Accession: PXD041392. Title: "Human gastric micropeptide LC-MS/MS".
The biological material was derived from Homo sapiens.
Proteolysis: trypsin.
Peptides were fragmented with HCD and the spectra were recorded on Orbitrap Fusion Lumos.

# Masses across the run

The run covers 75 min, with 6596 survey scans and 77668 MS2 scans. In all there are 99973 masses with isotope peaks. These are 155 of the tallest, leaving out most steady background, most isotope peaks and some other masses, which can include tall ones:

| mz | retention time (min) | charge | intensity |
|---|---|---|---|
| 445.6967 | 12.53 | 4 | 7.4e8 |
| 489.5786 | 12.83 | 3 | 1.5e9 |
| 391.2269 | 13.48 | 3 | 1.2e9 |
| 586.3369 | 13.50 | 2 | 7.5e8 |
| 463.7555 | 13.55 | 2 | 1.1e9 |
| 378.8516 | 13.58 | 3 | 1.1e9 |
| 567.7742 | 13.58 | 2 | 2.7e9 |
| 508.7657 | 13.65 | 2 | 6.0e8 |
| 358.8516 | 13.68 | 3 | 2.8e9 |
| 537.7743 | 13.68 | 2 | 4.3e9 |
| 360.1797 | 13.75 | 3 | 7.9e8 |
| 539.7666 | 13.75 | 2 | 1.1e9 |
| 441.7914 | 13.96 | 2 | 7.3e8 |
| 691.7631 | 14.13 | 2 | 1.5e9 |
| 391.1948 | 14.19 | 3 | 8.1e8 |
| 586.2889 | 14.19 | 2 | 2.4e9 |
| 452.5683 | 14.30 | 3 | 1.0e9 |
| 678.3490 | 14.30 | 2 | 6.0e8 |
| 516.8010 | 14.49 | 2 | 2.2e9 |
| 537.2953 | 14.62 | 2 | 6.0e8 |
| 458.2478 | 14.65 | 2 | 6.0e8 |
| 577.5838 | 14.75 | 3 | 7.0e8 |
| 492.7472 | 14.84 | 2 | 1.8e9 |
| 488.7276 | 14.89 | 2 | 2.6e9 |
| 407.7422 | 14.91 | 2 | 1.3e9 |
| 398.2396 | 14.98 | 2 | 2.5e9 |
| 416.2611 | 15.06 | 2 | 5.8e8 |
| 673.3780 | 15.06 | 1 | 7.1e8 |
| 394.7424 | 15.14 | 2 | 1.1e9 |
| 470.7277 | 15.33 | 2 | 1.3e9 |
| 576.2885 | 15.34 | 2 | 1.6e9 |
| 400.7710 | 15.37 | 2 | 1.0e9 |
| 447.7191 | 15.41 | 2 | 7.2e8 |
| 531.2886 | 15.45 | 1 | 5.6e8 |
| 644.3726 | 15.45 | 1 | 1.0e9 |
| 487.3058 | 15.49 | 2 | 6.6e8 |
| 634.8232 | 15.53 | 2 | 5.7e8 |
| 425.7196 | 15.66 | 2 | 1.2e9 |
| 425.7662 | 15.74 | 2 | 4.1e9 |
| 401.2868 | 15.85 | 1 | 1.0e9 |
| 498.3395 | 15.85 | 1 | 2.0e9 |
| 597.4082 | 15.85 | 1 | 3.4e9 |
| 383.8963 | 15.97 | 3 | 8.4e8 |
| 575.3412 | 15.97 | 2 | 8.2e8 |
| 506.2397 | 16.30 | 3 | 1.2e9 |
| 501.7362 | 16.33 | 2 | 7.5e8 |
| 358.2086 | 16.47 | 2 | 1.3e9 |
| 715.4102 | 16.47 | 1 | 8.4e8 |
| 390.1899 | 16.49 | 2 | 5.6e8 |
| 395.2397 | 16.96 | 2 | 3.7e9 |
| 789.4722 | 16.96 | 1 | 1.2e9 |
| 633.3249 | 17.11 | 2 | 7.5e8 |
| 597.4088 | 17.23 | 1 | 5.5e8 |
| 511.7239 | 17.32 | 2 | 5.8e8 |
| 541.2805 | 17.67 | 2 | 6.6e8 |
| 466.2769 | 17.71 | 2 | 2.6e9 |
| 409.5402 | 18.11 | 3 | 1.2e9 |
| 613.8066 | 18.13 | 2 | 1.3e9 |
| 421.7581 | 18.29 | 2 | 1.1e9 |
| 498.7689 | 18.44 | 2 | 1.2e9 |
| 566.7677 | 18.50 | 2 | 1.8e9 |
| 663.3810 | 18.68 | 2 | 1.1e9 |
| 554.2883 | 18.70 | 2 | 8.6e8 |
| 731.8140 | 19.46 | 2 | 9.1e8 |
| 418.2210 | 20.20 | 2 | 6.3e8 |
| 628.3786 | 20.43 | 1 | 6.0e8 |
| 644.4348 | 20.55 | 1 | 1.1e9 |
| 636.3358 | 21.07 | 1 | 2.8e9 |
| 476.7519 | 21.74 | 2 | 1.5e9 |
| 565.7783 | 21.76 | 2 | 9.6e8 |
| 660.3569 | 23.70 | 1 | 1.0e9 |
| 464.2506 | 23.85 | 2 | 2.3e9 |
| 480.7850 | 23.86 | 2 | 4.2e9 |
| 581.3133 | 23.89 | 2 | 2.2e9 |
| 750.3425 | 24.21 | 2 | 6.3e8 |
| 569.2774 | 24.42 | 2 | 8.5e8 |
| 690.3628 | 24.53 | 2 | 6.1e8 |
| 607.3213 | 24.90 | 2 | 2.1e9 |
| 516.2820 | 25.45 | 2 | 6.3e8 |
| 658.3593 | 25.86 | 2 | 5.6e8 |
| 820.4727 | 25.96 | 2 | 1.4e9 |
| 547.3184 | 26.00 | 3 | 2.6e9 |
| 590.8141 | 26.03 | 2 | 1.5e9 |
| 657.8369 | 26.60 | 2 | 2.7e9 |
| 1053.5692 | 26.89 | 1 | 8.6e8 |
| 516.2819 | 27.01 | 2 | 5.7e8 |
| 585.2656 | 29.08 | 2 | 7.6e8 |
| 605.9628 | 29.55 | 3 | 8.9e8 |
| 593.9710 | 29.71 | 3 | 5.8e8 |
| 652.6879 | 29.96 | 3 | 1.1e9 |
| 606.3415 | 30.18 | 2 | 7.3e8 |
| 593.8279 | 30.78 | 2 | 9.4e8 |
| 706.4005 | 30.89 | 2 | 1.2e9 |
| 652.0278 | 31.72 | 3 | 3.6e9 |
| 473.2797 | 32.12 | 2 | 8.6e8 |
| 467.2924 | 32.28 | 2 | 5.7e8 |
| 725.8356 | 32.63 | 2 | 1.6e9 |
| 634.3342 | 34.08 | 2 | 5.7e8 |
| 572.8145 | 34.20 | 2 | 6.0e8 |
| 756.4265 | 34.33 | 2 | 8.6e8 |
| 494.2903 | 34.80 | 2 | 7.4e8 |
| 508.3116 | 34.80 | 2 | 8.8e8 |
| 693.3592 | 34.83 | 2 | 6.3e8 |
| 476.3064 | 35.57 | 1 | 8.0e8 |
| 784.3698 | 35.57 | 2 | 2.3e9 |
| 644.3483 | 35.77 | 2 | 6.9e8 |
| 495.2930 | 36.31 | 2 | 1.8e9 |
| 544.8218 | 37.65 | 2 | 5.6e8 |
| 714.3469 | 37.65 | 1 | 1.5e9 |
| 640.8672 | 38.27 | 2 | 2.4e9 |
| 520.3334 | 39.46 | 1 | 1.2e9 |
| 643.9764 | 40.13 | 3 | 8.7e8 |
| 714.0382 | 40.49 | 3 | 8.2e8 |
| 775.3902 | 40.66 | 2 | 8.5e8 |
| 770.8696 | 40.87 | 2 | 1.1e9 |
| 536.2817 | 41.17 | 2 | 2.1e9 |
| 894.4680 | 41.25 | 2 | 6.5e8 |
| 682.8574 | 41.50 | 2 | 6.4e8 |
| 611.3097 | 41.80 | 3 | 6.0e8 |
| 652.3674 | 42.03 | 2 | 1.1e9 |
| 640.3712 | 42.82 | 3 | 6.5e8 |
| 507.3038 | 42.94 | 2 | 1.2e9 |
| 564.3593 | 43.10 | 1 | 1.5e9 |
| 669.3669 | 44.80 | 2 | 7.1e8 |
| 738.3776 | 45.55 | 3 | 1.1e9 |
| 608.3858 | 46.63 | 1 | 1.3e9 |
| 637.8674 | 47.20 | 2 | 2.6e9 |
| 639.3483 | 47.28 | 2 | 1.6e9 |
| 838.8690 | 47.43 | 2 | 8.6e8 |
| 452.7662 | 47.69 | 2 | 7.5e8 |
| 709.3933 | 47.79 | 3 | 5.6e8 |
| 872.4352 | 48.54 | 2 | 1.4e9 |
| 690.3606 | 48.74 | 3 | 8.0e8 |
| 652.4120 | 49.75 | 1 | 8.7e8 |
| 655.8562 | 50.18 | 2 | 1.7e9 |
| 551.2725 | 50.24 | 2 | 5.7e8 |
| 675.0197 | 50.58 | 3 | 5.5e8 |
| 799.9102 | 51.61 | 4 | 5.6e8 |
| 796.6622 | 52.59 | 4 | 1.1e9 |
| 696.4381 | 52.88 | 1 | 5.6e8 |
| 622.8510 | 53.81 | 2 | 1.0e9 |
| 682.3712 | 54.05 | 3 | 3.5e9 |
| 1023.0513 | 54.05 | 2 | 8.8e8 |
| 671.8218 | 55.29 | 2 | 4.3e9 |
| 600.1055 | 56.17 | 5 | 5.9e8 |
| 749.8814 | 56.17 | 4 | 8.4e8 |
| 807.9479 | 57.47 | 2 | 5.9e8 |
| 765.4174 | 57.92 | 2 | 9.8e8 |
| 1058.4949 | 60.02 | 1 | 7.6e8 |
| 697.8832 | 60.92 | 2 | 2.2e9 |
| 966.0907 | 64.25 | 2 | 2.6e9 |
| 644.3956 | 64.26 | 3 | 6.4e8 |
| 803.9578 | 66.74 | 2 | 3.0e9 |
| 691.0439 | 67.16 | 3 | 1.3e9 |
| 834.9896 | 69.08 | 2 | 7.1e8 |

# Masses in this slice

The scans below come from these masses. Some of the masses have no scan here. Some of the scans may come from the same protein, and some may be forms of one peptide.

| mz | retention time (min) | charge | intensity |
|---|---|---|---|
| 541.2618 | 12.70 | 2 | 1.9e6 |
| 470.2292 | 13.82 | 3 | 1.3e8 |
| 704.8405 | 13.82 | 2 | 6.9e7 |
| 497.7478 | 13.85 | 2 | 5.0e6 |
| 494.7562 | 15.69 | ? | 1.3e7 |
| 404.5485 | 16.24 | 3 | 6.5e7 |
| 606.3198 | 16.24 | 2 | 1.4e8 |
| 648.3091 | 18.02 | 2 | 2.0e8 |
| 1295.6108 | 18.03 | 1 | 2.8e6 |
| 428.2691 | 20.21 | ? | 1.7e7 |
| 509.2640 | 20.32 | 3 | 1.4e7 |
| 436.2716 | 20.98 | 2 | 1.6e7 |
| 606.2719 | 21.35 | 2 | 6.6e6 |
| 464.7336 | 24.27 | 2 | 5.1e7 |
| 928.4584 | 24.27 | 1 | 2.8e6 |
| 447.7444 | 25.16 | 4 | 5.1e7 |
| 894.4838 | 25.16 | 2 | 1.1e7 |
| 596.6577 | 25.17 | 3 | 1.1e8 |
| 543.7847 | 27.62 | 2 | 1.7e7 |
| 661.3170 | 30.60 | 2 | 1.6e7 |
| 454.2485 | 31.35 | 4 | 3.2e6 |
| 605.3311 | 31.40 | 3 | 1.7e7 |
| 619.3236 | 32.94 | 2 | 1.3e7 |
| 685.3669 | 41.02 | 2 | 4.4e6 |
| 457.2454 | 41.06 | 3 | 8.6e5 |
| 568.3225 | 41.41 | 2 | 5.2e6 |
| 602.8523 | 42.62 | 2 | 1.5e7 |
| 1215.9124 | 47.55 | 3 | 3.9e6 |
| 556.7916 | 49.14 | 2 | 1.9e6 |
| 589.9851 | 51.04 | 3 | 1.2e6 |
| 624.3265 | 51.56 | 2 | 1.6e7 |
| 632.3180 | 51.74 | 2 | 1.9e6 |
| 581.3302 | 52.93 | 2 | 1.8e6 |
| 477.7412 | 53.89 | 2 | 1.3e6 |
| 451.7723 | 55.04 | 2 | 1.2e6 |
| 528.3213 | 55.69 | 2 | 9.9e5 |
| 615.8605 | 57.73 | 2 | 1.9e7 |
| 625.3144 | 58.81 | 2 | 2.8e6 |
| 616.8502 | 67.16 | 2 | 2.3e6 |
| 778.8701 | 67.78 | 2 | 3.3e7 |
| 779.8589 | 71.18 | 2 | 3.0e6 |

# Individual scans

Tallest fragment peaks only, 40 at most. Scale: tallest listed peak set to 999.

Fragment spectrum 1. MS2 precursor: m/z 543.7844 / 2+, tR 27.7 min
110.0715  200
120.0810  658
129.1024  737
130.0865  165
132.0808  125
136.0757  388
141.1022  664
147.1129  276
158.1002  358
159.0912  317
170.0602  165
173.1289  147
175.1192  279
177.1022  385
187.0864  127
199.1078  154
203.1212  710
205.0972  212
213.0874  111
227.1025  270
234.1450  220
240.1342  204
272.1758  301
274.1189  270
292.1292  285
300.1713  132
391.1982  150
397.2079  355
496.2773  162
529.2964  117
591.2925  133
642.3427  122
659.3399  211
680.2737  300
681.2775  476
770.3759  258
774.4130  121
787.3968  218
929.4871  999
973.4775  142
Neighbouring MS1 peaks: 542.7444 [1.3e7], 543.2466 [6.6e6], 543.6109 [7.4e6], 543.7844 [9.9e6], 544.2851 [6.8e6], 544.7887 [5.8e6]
Peak labels:
129.1024,y1-H2O
130.0865,y1-NH3
136.0757,immonium Y
147.1129,y1
159.0912,immonium W
234.1450,y2
272.1758,a2
300.1713,b2
391.1982,internal QYV
397.2079,y3
496.2773,y4
591.2925,b4
659.3399,y5
770.3759,y6-NH3
787.3968,y6
973.4775,y7
Peptide call: IWQYVYSK, 99%

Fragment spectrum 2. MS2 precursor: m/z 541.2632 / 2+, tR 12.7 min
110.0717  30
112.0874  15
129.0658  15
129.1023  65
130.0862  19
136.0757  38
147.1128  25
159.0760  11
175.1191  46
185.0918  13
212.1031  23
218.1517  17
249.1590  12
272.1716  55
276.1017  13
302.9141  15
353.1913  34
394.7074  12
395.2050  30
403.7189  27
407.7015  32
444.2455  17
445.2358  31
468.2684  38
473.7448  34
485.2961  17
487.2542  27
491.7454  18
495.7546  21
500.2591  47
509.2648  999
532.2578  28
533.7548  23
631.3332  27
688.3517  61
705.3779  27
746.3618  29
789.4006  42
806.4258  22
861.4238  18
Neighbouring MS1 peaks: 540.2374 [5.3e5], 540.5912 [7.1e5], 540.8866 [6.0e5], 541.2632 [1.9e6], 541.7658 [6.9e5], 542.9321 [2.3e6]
Peak labels:
112.0874,immonium R-NH3
129.0658,b2
136.0757,immonium Y
175.1191,y1
212.1031,b3-CH4SO
272.1716,y2
276.1017,b3
353.1913,y6(2+)
394.7074,y7-H2O(2+)
395.2050,y7-NH3(2+)
403.7189,y7(2+)
468.2684,y4-NH3
485.2961,y4
509.2648,precursor-CH4SO(2+)
532.2578,precursor-H2O(2+)
631.3332,y5-NH3
688.3517,y6-NH3
705.3779,y6
746.3618,b8-CH4SO
789.4006,y7-NH3
806.4258,y7
Peptide call: AGM[Oxidation]TGYGRPR, 99%

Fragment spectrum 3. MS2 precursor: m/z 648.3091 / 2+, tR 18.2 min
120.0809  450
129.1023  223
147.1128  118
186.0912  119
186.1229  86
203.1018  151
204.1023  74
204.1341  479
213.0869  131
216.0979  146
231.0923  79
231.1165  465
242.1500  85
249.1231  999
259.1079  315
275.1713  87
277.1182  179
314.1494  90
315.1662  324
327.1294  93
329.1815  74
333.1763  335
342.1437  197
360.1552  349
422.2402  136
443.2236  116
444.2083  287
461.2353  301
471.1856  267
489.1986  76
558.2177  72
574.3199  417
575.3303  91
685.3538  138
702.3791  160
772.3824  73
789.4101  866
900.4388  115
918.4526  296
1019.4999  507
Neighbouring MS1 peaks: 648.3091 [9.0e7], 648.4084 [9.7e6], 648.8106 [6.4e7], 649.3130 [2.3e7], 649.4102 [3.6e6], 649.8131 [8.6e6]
Peak labels:
120.0809,immonium F
129.1023,y1-H2O
147.1128,y1
186.1229,y2-H2O
204.1341,y2
216.0979,internal SQ
242.1500,internal QL
249.1231,a2
259.1079,b2-H2O
277.1182,b2
315.1662,y3-H2O
329.1815,internal SQL
333.1763,y3
360.1552,b3-H2O
443.2236,y4-H2O
444.2083,y4-NH3
461.2353,y4
489.1986,b4-H2O
574.3199,y5
685.3538,y6-NH3
702.3791,y6
772.3824,y7-NH3
789.4101,y7
900.4388,y8-H2O
918.4526,y8
1019.4999,y9
Peptide call: EFTESQLQEGK, 99%

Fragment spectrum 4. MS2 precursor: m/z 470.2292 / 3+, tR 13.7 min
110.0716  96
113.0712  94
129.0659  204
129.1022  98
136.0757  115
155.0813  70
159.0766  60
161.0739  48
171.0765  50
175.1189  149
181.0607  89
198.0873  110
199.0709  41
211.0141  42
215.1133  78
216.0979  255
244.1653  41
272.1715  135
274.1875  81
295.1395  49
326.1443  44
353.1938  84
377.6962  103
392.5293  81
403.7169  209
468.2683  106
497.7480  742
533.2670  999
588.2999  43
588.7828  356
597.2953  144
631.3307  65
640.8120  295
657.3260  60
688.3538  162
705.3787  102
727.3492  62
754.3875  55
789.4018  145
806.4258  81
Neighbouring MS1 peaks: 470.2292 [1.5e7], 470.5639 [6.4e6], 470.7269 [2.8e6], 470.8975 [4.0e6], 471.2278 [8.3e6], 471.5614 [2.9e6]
Compared with scan 2, the neutral mass is about 327.15 Da heavier. The peaks in common include scan 2's y1, y2, y6, y6(2+), y7 and y7(2+).
Peak labels:
129.0659,b2
136.0757,immonium Y
159.0766,internal AS
175.1189,y1
198.0873,b3-H2O
216.0979,b3
272.1715,y2
326.1443,b4-H2O
353.1938,y6(2+)
403.7169,y7(2+)
468.2683,y4-NH3
497.7480,y9(2+)
533.2670,y10(2+)
588.7828,y11-NH3(2+)
597.2953,y11(2+)
631.3307,y5-NH3
640.8120,y12(2+)
688.3538,y6-NH3
705.3787,y6
789.4018,y7-NH3
806.4258,y7
Peptide call: GASQAGMTGYGRPR, 99%

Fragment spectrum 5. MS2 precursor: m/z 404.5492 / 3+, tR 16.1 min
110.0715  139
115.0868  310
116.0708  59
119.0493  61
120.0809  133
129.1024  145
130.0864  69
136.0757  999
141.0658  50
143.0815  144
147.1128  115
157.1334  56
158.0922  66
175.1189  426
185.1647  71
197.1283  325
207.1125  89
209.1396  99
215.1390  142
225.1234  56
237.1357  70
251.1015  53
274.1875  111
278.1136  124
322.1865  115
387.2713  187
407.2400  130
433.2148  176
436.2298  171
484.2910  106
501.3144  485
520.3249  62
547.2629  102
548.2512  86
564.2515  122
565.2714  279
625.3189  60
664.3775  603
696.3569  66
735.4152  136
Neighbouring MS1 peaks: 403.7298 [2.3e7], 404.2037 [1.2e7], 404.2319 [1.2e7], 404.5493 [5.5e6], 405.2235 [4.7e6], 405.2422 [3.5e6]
Peak labels:
110.0715,immonium H
158.0922,y1-NH3
175.1189,y1
209.1396,a2
237.1357,b2
407.2400,b4
433.2148,y4
520.3249,b5
564.2515,y5
Peptide call: HVIGLQMGSNR, 99%

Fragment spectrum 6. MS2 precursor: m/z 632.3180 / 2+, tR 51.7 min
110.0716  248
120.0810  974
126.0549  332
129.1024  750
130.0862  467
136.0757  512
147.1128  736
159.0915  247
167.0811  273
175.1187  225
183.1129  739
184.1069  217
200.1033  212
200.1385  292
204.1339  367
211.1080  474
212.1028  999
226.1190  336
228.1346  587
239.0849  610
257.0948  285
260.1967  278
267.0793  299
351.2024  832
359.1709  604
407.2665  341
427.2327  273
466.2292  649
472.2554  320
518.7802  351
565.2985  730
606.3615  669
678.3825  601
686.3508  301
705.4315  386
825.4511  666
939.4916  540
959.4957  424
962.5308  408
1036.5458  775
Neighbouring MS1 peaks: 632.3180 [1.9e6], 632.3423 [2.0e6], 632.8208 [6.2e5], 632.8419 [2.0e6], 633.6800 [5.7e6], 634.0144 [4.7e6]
Peak labels:
120.0810,immonium F
129.1024,y1-H2O
130.0862,y1-NH3
147.1128,y1
260.1967,y2
407.2665,y3
427.2327,internal QVAQ
606.3615,y5
705.4315,y6
962.5308,y8
Peptide call: [Delta:H(2)C(2)]-QM[Oxidation]EQVAQFLK, 90%

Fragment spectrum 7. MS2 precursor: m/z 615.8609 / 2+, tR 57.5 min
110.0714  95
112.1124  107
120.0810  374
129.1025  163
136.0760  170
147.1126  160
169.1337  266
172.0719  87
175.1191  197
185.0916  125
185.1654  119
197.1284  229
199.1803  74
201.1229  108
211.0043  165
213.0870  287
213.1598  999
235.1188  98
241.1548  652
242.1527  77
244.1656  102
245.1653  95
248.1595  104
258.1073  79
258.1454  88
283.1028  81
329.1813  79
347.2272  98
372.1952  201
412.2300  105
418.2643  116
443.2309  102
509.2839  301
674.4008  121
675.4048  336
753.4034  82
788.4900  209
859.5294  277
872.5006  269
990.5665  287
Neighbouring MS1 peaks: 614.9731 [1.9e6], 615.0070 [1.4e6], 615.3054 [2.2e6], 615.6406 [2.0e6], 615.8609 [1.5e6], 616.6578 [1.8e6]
Peak labels:
129.1025,y1-H2O
147.1126,y1
201.1229,internal SL
213.1598,a2
241.1548,b2
248.1595,y2
258.1454,internal LGS
329.1813,internal ALGS
347.2272,y3
372.1952,b3
418.2643,y4
443.2309,b4
675.4048,y7
788.4900,y8
859.5294,y9
990.5665,y10
Peptide call: [Delta:H(2)C(2)]-TLMALGSLAVTK, 80%

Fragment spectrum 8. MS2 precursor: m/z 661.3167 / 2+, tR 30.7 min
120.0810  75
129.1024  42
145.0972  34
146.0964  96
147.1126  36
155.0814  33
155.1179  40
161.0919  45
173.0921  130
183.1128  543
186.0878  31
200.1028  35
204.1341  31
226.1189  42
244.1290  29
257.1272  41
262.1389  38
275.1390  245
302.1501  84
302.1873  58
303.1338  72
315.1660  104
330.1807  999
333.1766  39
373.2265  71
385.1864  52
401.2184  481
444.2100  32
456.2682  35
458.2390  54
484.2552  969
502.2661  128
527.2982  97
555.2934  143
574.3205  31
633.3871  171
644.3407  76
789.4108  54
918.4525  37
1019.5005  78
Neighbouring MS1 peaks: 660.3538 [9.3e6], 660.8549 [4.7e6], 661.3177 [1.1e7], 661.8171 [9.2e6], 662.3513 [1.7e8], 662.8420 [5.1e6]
Against scan 3, this peptide measures about 26.02 Da heavier. The peaks in common include scan 3's y1, y2, y3, y5, y7, y8 and y9. Shifted by that mass: scan 3's b2 to 303.1338.
Peak labels:
120.0810,immonium F
129.1024,y1-H2O
147.1126,y1
204.1341,y2
275.1390,a2
303.1338,b2
315.1660,y3-H2O
333.1766,y3
444.2100,y4-NH3
574.3205,y5
789.4108,y7
918.4525,y8
1019.5005,y9
Peptide call: [Delta:H(2)C(2)]-EFTESQLQEGK, 75%

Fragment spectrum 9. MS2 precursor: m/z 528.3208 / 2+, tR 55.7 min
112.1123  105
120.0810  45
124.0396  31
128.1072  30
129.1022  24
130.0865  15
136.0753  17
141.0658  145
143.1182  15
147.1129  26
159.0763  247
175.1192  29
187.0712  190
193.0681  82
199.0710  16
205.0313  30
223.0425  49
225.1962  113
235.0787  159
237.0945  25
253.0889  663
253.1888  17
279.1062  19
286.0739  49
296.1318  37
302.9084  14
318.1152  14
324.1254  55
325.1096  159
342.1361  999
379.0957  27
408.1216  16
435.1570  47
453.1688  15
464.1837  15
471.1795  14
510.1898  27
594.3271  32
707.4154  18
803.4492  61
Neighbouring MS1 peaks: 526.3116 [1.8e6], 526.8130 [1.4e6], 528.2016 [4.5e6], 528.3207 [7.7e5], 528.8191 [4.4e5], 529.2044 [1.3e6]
Peak labels: no ion series assigned
Peptide call: unassigned

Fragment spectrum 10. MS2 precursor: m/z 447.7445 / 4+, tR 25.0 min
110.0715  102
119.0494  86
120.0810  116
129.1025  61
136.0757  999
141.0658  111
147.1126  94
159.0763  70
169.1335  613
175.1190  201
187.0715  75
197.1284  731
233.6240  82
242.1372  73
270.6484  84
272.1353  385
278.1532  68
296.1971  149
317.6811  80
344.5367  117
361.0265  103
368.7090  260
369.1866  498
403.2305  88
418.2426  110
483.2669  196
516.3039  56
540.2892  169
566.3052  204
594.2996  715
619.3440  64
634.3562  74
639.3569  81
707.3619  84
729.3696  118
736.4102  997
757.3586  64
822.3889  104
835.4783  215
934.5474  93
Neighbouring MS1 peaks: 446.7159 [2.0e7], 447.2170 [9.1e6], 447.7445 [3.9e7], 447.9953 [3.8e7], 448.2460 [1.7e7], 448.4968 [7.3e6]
Peak labels:
110.0715,immonium H
136.0757,immonium Y
169.1335,internal PV-CO
175.1190,y1
197.1284,internal PV
233.6240,b4(2+)
270.6484,y4(2+)
272.1353,b2
296.1971,internal PVV
344.5367,y9(3+)
368.7090,y6(2+)
369.1866,b3
403.2305,y3
418.2426,y7(2+)
516.3039,y9(2+)
540.2892,y4
566.3052,b10-H2O(2+)
594.2996,b5
639.3569,y5
729.3696,a6
736.4102,y6
757.3586,b6
835.4783,y7
934.5474,y8
Peptide call: RDPPQYPVVPVHLDR, 99%

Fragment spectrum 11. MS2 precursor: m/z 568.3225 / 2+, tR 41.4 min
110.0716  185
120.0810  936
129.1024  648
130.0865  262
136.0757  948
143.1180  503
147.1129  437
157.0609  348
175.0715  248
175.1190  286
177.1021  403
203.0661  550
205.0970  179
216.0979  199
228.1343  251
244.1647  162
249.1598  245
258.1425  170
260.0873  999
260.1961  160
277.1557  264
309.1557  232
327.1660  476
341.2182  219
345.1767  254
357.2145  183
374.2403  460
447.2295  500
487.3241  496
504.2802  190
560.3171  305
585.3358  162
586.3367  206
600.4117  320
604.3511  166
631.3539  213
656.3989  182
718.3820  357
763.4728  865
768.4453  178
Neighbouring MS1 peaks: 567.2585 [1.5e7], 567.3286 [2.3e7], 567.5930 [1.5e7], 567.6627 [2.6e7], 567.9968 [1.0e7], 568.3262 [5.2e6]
Peak labels:
129.1024,y1-H2O
130.0865,y1-NH3
136.0757,immonium Y
147.1129,y1
175.0715,a2
203.0661,b2
228.1343,internal IN
249.1598,internal IY-CO
260.0873,b3
260.1961,y2
277.1557,internal IY
341.2182,internal IIN
357.2145,y3-NH3
374.2403,y3
487.3241,y4
504.2802,internal YIIN
600.4117,y5
763.4728,y6
Peptide call: SDGIYIINLK, 99%

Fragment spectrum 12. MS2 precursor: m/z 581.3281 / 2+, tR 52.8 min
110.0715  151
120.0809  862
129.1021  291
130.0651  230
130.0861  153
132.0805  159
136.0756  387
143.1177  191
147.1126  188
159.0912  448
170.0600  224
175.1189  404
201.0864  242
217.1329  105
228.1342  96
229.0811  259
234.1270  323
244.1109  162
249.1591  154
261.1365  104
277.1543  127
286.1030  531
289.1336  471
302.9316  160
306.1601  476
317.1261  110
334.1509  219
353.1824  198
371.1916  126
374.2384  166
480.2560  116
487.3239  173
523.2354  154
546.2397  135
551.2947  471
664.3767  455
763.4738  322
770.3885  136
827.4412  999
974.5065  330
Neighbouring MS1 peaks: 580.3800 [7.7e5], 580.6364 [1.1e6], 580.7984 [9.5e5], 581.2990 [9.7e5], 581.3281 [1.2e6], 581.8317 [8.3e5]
Compared with scan 11, this peptide measures about 26.01 Da heavier. The peaks in common include that scan's y1, y3, y4 and y6. Shifted by that mass: that scan's b2 to 229.0811, b3 to 286.1030.
Peak labels:
129.1021,y1-H2O
130.0861,y1-NH3
136.0756,immonium Y
147.1126,y1
201.0864,a2
229.0811,b2
286.1030,b3
374.2384,y3
487.3239,y4
763.4738,y6
Peptide call: [Delta:H(2)C(2)]-SDGIYIINLK, 80%

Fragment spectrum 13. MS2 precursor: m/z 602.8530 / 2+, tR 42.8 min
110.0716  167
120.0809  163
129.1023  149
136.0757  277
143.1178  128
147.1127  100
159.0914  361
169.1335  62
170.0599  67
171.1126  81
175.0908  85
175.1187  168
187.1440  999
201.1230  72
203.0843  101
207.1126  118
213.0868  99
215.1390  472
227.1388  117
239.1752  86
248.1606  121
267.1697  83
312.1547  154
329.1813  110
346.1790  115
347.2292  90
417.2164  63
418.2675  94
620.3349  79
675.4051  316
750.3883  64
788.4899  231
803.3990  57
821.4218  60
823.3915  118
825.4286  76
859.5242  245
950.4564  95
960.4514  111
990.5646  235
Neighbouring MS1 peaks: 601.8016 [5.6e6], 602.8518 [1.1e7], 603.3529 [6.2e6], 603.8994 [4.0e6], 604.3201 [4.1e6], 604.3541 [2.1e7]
Peak labels:
129.1023,y1-H2O
143.1178,internal LG-CO
147.1127,y1
171.1126,internal LG
175.0908,internal MA-CO
187.1440,a2
201.1230,internal SL
203.0843,internal MA
215.1390,b2
248.1606,y2
329.1813,internal ALGS
346.1790,b3
347.2292,y3
417.2164,b4
418.2675,y4
675.4051,y7
788.4899,y8
859.5242,y9
990.5646,y10
Peptide call: TLMALGSLAVTK, 99%

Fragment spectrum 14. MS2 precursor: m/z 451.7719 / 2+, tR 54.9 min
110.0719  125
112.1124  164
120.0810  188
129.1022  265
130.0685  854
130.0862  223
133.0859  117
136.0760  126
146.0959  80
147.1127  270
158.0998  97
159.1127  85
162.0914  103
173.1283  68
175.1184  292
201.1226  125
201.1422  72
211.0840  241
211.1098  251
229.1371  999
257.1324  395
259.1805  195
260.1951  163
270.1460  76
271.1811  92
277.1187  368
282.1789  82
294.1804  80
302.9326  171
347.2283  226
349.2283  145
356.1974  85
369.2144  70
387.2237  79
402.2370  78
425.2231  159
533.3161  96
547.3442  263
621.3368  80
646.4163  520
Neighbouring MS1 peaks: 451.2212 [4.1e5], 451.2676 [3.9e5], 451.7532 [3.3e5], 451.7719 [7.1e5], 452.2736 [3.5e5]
Peak labels:
129.1022,y1-H2O
130.0862,y1-NH3
147.1127,y1
173.1283,internal SI-CO
201.1226,internal SI
229.1371,a2
257.1324,b2
260.1951,y2
347.2283,y3
356.1974,b3
387.2237,internal VSIS
425.2231,b4-H2O
547.3442,y5
646.4163,y6
Peptide call: [Delta:H(2)C(2)]-VMVSISLK, 75%

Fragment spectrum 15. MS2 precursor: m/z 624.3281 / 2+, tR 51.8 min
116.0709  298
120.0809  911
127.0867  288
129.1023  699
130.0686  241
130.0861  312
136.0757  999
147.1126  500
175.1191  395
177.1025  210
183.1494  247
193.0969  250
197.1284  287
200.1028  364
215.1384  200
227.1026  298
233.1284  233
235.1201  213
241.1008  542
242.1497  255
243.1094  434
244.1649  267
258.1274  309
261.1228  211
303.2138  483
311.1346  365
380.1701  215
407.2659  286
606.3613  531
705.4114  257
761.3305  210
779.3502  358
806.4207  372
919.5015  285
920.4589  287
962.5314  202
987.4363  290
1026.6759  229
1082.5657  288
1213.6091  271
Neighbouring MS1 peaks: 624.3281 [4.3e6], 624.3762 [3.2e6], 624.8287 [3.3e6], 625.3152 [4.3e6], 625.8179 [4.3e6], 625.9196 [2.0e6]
Peak labels:
120.0809,immonium F
127.0867,a1
129.1023,y1-H2O
130.0861,y1-NH3
147.1126,y1
258.1274,a2
407.2659,y3
606.3613,y5
962.5314,y8
Peptide call: [Delta:H(2)C(2)]-QMEQVAQFLK, 40%

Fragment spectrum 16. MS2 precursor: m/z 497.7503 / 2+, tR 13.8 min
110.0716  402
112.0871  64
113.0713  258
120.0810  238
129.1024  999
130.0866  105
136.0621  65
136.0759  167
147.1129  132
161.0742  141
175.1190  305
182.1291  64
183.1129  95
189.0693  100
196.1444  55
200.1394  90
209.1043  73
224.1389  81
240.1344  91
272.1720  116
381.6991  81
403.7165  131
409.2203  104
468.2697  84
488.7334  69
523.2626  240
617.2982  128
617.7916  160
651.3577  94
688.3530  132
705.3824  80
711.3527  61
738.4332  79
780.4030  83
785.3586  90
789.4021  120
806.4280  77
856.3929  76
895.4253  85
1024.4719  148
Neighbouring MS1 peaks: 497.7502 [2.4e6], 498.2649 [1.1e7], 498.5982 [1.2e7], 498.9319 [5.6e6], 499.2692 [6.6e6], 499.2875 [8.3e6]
Relative to scan 4, this peptide measures about 414.18 Da lighter. The two peak together, so the shorter may have broken off the longer in the ion source. The peaks in common include scan 4's y1, y2, y6, y7 and y7(2+).
Peak labels:
112.0871,immonium R-NH3
136.0759,immonium Y
161.0742,a2
175.1190,y1
189.0693,b2
272.1720,y2
403.7165,y7(2+)
468.2697,y4-NH3
688.3530,y6-NH3
705.3824,y6
789.4021,y7-NH3
806.4280,y7
Peptide call: GMTGYGRPR, 99%

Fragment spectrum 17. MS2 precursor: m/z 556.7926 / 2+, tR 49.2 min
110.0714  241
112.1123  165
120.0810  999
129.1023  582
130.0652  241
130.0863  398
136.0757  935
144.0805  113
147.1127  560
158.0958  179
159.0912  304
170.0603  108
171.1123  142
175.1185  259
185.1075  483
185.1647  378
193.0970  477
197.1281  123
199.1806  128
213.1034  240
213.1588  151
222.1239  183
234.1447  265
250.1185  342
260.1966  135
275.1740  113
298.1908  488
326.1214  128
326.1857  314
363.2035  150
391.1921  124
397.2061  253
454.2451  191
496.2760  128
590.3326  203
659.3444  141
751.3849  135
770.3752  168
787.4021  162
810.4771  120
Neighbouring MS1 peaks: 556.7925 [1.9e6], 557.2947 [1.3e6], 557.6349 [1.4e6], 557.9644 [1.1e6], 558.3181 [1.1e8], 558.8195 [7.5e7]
Relative to scan 1, the neutral mass is about 26.02 Da heavier. Shared peaks include scan 1's y1, y2, y3, y4, y5 and y6. Moved by the same mass: that scan's b2 to 326.1857.
Peak labels:
112.1123,a1
129.1023,y1-H2O
130.0863,y1-NH3
136.0757,immonium Y
147.1127,y1
159.0912,immonium W
234.1447,y2
298.1908,a2
326.1857,b2
397.2061,y3
454.2451,b3
496.2760,y4
659.3444,y5
770.3752,y6-NH3
787.4021,y6
Peptide call: [Delta:H(2)C(2)]-IWQYVYSK, 90%

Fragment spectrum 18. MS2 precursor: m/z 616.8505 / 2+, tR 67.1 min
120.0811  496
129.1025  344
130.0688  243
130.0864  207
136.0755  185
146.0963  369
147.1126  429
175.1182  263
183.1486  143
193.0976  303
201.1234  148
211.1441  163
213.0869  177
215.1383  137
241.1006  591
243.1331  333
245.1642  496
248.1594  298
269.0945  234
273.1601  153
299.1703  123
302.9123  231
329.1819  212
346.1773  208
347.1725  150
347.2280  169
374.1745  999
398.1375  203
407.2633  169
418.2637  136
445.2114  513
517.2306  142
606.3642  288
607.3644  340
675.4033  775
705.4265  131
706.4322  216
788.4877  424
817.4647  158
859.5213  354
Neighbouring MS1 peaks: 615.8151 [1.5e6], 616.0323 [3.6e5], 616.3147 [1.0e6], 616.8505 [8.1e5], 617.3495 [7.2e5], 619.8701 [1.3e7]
Compared with scan 13, the neutral mass is about 28.00 Da heavier. The peaks in common include that scan's y1, y2, y3, y4, y7, y8 and y9. Moved by the same mass: that scan's b2 to 243.1331, b3 to 374.1745, b4 to 445.2114.
Peak labels:
129.1025,y1-H2O
130.0864,y1-NH3
147.1126,y1
201.1234,internal SL
215.1383,a2
243.1331,b2
248.1594,y2
329.1819,internal ALGS
346.1773,a3
347.2280,y3
374.1745,b3
418.2637,y4
445.2114,b4
675.4033,y7
788.4877,y8
859.5213,y9
Peptide call: [Formyl]-TLMALGSLAVTK, 85%

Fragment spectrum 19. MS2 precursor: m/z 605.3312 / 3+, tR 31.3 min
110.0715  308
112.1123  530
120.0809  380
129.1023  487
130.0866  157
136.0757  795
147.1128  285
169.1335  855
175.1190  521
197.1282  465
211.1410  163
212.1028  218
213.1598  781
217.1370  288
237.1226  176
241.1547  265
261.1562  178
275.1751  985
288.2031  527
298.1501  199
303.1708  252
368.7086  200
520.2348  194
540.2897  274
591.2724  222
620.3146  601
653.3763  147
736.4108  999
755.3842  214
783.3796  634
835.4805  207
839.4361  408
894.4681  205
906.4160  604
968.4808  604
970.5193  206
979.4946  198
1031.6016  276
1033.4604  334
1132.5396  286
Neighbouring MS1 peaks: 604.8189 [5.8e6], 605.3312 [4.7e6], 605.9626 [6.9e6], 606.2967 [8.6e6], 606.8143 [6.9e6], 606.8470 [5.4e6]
Relative to scan 10, this peptide measures about 26.02 Da heavier. The peaks in common include that scan's y1, y4, y6, y6(2+) and y7. Moved by the same mass: that scan's b2 to 298.1501, b5 to 620.3146, b6 to 783.3796.
Peak labels:
110.0715,immonium H
136.0757,immonium Y
175.1190,y1
298.1501,b2
368.7086,y6(2+)
540.2897,y4
620.3146,b5
736.4108,y6
755.3842,a6
783.3796,b6
835.4805,y7
979.4946,b8
1031.6016,y9
Peptide call: [Delta:H(2)C(2)]-RDPPQYPVVPVHLDR, 80%

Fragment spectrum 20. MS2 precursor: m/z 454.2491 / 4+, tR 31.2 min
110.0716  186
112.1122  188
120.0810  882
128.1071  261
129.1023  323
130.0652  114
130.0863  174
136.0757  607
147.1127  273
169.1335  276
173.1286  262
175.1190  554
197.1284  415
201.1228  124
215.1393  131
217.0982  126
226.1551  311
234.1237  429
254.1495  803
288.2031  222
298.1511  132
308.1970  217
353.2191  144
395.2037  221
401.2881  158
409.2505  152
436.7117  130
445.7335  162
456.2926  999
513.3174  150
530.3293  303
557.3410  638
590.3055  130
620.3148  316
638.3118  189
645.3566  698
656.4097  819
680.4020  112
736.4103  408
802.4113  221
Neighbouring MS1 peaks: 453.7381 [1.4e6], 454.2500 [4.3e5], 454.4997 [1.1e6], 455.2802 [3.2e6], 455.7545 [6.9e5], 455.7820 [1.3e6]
Peak labels:
110.0716,immonium H
136.0757,immonium Y
175.1190,y1
298.1511,b2
395.2037,b3
620.3148,b5
736.4103,y6
Peptide call: [Delta:H(2)C(2)]-RDPPQYPVVPVHLDR, 40%

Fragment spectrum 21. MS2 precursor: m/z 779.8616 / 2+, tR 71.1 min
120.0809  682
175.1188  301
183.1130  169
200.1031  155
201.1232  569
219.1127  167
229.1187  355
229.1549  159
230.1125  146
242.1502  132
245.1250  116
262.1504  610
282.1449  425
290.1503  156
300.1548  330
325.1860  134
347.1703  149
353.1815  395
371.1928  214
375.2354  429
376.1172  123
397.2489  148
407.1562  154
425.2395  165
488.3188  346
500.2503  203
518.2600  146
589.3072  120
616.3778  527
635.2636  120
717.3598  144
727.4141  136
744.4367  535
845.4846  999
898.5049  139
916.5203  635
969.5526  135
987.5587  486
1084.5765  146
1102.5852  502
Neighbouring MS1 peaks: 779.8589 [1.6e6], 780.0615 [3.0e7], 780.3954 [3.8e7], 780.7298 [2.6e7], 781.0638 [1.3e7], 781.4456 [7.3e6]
Peak labels: no ion series assigned
Peptide call: unidentified

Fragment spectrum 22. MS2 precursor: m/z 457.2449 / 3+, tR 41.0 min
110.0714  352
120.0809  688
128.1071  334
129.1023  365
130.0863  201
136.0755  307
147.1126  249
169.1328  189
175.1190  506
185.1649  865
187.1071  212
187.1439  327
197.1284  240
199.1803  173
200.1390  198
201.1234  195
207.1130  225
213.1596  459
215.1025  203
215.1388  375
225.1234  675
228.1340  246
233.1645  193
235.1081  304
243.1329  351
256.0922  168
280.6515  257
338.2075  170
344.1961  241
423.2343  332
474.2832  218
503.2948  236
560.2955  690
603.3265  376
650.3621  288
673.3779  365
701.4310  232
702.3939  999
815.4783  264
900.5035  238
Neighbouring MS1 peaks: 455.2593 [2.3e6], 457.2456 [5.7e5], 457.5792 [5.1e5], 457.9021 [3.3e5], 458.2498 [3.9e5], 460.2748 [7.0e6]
Peak labels:
110.0714,immonium H
120.0809,immonium F
175.1190,y1
256.0922,b2
280.6515,y4(2+)
423.2343,y3
560.2955,y4
673.3779,y5
900.5035,y7
Peptide call: [Delta:H(2)C(2)]-DNTINLIHTFR, 80%

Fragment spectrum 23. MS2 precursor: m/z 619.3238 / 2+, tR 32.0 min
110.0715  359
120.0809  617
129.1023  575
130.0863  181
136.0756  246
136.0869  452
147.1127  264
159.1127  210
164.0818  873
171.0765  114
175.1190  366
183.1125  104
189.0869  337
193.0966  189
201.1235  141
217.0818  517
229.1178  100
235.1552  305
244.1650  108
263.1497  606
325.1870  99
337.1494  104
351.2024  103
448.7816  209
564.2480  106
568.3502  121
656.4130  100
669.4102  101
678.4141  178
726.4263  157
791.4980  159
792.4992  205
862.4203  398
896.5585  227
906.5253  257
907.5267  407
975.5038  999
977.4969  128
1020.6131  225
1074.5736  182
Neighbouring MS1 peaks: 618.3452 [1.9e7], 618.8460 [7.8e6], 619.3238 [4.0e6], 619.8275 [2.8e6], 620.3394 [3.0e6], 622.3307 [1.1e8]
Peak labels:
110.0715,immonium H
136.0869,a1
164.0818,b1
175.1190,y1
235.1552,a2
263.1497,b2
862.4203,y8
975.5038,y9
1074.5736,y10
Peptide call: [Delta:H(2)C(2)]-HVIGLQMGSNR, 80%

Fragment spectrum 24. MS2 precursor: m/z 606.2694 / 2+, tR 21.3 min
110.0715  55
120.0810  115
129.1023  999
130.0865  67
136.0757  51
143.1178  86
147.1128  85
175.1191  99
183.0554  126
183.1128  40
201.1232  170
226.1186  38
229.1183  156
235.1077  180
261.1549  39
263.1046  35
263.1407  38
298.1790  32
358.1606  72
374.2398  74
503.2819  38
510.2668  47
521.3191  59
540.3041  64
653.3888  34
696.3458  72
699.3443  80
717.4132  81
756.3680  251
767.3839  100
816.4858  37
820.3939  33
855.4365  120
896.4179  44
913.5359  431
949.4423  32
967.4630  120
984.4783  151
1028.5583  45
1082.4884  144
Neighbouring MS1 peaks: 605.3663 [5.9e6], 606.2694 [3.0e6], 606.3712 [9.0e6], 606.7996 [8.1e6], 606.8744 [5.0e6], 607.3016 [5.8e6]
Peak labels:
120.0810,immonium F
129.1023,y1-H2O
130.0865,y1-NH3
147.1128,y1
235.1077,a2
263.1046,b2
374.2398,y3
820.3939,y7
949.4423,y8
Peptide call: DFENSMNQVK, 90%
Likely also present: KDAEAWFTSR/2 at m/z 605.80, with y1 175.1191, y4 510.2668, y5 696.3458, y6 767.3839, y8 967.4630, y9 1082.4884

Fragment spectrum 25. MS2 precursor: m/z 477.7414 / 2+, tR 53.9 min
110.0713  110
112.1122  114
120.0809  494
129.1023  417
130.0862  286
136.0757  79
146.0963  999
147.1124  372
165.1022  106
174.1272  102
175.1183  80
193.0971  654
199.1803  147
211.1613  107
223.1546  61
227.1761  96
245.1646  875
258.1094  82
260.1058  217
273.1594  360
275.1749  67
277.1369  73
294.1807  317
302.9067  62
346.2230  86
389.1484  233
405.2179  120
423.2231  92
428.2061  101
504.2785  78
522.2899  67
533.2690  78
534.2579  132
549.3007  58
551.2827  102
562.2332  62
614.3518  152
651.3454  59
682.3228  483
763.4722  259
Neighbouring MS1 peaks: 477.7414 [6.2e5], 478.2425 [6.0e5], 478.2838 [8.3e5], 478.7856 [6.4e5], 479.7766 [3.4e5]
Peak labels:
120.0809,immonium F
129.1023,y1-H2O
130.0862,y1-NH3
147.1124,y1
245.1646,a2
258.1094,internal QE
260.1058,internal MQ
273.1594,b2
294.1807,y2
389.1484,internal MQE
423.2231,y3
533.2690,y4-H2O
534.2579,y4-NH3
551.2827,y4
682.3228,y5
Peptide call: [Delta:H(2)C(2)]-VFMQEFK, 80%

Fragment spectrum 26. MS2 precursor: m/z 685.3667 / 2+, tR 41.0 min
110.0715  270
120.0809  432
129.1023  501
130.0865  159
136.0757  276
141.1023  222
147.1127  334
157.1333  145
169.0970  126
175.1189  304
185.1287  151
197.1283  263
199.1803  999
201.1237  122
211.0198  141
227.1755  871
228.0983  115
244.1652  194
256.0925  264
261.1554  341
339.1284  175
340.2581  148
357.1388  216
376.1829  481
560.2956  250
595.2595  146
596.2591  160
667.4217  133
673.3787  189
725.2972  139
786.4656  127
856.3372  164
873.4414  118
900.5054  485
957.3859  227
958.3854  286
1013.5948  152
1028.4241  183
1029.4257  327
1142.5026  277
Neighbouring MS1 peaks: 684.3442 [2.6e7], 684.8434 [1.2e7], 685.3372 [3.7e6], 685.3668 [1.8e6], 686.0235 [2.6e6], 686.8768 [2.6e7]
Peak labels:
110.0715,immonium H
120.0809,immonium F
175.1189,y1
228.0983,a2
256.0925,b2
339.1284,b3-H2O
357.1388,b3
560.2956,y4
673.3787,y5
786.4656,y6
900.5054,y7
1013.5948,y8
Peptide call: [Delta:H(2)C(2)]-DNTINLIHTFR, 75%

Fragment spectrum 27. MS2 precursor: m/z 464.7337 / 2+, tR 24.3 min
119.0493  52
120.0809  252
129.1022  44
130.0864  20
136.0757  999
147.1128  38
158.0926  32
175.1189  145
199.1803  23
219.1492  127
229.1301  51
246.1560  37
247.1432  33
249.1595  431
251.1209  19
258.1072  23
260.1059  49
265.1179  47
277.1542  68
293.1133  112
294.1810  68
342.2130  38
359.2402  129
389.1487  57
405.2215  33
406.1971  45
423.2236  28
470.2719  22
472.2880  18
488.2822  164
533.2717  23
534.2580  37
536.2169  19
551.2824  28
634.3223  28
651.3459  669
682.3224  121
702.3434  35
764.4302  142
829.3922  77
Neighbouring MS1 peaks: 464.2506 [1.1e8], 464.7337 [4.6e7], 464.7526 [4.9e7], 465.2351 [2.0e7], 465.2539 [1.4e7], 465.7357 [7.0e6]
Peak labels:
120.0809,immonium F
129.1022,y1-H2O
130.0864,y1-NH3
147.1128,y1
219.1492,a2
247.1432,b2
277.1542,y2-NH3
294.1810,y2
389.1487,internal MQE
406.1971,y3-NH3
423.2236,y3
533.2717,y4-H2O
534.2580,y4-NH3
536.2169,internal FMQE
551.2824,y4
682.3224,y5
829.3922,y6
Peptide call: VFMQEFK, 99%
Likely also present: YLYEIAR/2 at m/z 464.25, with y1 175.1189, y2 246.1560, y3 359.2402, y4 488.2822, y5 651.3459, y6 764.4302

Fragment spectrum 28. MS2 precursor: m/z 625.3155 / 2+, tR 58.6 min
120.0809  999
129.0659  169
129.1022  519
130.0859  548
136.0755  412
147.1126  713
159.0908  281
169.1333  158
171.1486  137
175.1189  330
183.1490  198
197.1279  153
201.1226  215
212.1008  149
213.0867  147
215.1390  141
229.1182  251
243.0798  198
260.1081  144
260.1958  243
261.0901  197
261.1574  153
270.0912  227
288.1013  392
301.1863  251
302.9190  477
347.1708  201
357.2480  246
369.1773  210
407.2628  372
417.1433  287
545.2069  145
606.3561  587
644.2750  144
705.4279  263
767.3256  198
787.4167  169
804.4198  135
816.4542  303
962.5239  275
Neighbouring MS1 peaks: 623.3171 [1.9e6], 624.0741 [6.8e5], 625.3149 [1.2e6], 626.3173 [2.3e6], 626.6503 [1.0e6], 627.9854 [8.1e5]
Relative to scan 6, this peptide measures about 14.00 Da lighter. Shared peaks include scan 6's y1, y2, y3, y5, y6 and y8.
Peak labels:
120.0809,immonium F
129.0659,a1
129.1022,y1-H2O
130.0859,y1-NH3
147.1126,y1
243.0798,internal ME-H2O
260.1081,a2
260.1958,y2
261.0901,internal ME
261.1574,internal FL
270.0912,b2-H2O
288.1013,b2
347.1708,internal AQF
407.2628,y3
417.1433,b3
545.2069,b4
606.3561,y5
644.2750,b5
705.4279,y6
816.4542,y7-NH3
962.5239,y8
Peptide call: [Formyl]-QMEQVAQFLK, 90%

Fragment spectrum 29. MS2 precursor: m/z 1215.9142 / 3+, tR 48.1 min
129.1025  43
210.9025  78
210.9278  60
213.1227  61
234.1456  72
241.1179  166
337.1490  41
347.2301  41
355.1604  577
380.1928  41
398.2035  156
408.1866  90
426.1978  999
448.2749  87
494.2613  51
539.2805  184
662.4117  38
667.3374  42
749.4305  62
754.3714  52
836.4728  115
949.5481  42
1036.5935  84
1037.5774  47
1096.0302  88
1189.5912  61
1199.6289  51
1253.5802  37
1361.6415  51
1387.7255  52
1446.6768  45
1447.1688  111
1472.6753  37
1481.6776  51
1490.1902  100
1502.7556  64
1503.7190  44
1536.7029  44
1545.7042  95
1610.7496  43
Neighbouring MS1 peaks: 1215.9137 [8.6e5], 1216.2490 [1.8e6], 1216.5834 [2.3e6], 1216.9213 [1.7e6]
Peak labels:
129.1025,y1-H2O
213.1227,a2
234.1456,y2
241.1179,b2
337.1490,b3-H2O
347.2301,y3
355.1604,b3
398.2035,a4
408.1866,b4-H2O
426.1978,b4
448.2749,y4
539.2805,b5
662.4117,y6
667.3374,b6
749.4305,y7
754.3714,b7
836.4728,y8
949.5481,y9
1036.5935,y10
1096.0302,y20(2+)
1387.7255,y13
1446.6768,y27(2+)
1447.1688,y27(2+) 13C
1481.6776,y28-NH3(2+)
1490.1902,y28(2+)
1502.7556,y14
1545.7042,y29-NH3(2+)
1610.7496,y30(2+)
Peptide call: [Delta:H(2)C(2)]-VDNALQSGNSQESVTEQDSKDSTYSLSSTLTLSK, 90%

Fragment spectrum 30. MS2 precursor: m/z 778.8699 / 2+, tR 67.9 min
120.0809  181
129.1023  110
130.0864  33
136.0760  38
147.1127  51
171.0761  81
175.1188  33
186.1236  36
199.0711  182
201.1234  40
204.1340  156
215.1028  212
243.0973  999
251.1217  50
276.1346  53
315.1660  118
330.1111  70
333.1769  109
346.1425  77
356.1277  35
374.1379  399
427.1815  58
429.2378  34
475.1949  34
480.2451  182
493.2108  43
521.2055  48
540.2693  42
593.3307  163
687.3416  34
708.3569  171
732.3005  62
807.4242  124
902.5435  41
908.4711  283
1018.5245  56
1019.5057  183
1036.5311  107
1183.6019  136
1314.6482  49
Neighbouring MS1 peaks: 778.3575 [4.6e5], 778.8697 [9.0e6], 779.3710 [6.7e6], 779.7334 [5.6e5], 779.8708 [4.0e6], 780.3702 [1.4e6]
Peak labels:
120.0809,immonium F
129.1023,y1-H2O
130.0864,y1-NH3
147.1127,y1
186.1236,y2-H2O
201.1234,internal TV
204.1340,y2
215.1028,a2
243.0973,b2
276.1346,internal FQ
315.1660,y3-H2O
333.1769,y3
346.1425,a3
356.1277,b3-H2O
374.1379,b3
480.2451,y4
493.2108,a4
521.2055,b4
593.3307,y5
708.3569,y6
732.3005,b6-H2O
807.4242,y7
908.4711,y8
1018.5245,y9-H2O
1019.5057,y9-NH3
1036.5311,y9
1183.6019,y10
1314.6482,y11
Peptide call: [Delta:H(2)C(2)]-TDMFQTVDLFEGK, 85%

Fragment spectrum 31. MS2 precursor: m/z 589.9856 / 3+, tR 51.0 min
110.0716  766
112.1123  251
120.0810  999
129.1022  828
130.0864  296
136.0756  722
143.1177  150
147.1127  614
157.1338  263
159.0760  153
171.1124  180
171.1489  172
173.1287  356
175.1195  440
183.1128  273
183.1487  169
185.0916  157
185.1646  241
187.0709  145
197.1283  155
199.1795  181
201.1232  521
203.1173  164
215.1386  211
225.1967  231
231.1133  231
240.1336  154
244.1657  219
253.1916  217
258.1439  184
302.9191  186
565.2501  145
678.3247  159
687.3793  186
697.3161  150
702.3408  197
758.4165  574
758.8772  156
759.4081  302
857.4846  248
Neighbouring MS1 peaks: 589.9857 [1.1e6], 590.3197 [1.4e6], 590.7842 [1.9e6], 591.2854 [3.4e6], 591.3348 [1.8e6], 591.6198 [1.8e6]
Peak labels:
110.0716,immonium H
120.0810,immonium F
175.1195,y1
203.1173,a2
231.1133,b2
240.1336,internal GTV-H2O
258.1439,internal GTV
687.3793,y7
758.4165,y8
857.4846,y9
Peptide call: [Delta:H(2)C(2)]-FGTVLTEHVAAAELGAR, 35%

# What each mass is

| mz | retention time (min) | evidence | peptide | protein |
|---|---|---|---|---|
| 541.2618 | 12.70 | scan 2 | AGM[Oxidation]TGYGRPR | TAGLN |
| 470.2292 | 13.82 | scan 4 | GASQAGMTGYGRPR | TAGLN |
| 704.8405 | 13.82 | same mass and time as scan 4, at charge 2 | GASQAGMTGYGRPR | TAGLN |
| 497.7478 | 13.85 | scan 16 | GMTGYGRPR | TAGLN |
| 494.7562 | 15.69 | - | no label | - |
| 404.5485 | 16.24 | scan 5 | HVIGLQMGSNR | TAGLN |
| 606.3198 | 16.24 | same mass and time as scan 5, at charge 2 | HVIGLQMGSNR | TAGLN |
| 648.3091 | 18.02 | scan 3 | EFTESQLQEGK | TAGLN |
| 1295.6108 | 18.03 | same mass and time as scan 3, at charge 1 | EFTESQLQEGK | TAGLN |
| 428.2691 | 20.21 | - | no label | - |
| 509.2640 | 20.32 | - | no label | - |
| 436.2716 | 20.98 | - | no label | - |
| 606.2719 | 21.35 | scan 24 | DFENSMNQVK | ECI2 |
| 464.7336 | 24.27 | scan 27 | VFMQEFK | ARPC2 |
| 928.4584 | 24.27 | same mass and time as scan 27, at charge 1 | VFMQEFK | ARPC2 |
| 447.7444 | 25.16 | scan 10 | RDPPQYPVVPVHLDR | RNASE2 |
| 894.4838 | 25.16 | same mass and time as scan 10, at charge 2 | RDPPQYPVVPVHLDR | RNASE2 |
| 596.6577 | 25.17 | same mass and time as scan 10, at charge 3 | RDPPQYPVVPVHLDR | RNASE2 |
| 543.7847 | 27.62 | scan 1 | IWQYVYSK | ACTR1A (or a close relative) |
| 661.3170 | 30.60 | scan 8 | [Delta:H(2)C(2)]-EFTESQLQEGK (uncertain) | TAGLN, if the peptide is right |
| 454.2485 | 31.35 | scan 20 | [Delta:H(2)C(2)]-RDPPQYPVVPVHLDR (only a guess) | RNASE2, if the peptide is right |
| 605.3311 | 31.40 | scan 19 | [Delta:H(2)C(2)]-RDPPQYPVVPVHLDR (uncertain) | RNASE2, if the peptide is right |
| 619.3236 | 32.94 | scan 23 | [Delta:H(2)C(2)]-HVIGLQMGSNR (uncertain) | TAGLN, if the peptide is right |
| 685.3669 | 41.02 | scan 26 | [Delta:H(2)C(2)]-DNTINLIHTFR (uncertain) | ARPC2, if the peptide is right |
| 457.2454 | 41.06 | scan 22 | [Delta:H(2)C(2)]-DNTINLIHTFR (uncertain) | ARPC2, if the peptide is right |
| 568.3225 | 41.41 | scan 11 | SDGIYIINLK | RPSA (or a close relative) |
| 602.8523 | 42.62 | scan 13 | TLMALGSLAVTK | TAGLN |
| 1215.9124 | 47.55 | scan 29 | [Delta:H(2)C(2)]-VDNALQSGNSQESVTEQDSKDSTYSLSSTLTLSK | Immunoglobulin kappa light chain (P0DOX7) (or a close relative) |
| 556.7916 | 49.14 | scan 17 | [Delta:H(2)C(2)]-IWQYVYSK | ACTR1A (or a close relative) |
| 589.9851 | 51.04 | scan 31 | [Delta:H(2)C(2)]-FGTVLTEHVAAAELGAR (only a guess) | DNPH1, if the peptide is right |
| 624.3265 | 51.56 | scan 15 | [Delta:H(2)C(2)]-QMEQVAQFLK (only a guess) | TAGLN, if the peptide is right |
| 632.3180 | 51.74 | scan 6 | [Delta:H(2)C(2)]-QM[Oxidation]EQVAQFLK | TAGLN |
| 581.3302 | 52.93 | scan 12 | [Delta:H(2)C(2)]-SDGIYIINLK (uncertain) | RPSA (or a close relative), if the peptide is right |
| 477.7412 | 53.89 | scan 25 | [Delta:H(2)C(2)]-VFMQEFK (uncertain) | ARPC2, if the peptide is right |
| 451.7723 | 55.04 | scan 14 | [Delta:H(2)C(2)]-VMVSISLK (uncertain) | ARPC2, if the peptide is right |
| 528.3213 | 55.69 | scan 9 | no label | - |
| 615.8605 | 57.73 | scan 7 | [Delta:H(2)C(2)]-TLMALGSLAVTK (uncertain) | TAGLN, if the peptide is right |
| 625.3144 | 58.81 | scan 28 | [Formyl]-QMEQVAQFLK | TAGLN |
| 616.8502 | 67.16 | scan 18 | [Formyl]-TLMALGSLAVTK | TAGLN |
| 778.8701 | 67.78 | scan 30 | [Delta:H(2)C(2)]-TDMFQTVDLFEGK | TAGLN |
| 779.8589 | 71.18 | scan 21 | no label | - |

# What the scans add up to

- Scans 2, 3, 4, 5, 6, 13, 16, 18, 28 and 30: 8 peptides of Transgelin (TAGLN, Q01995). These scans cover residues 90-99, 109-121, 129-140 and 162-197 of its 201 residues. Scans 7, 8, 15 and 23 may belong here too.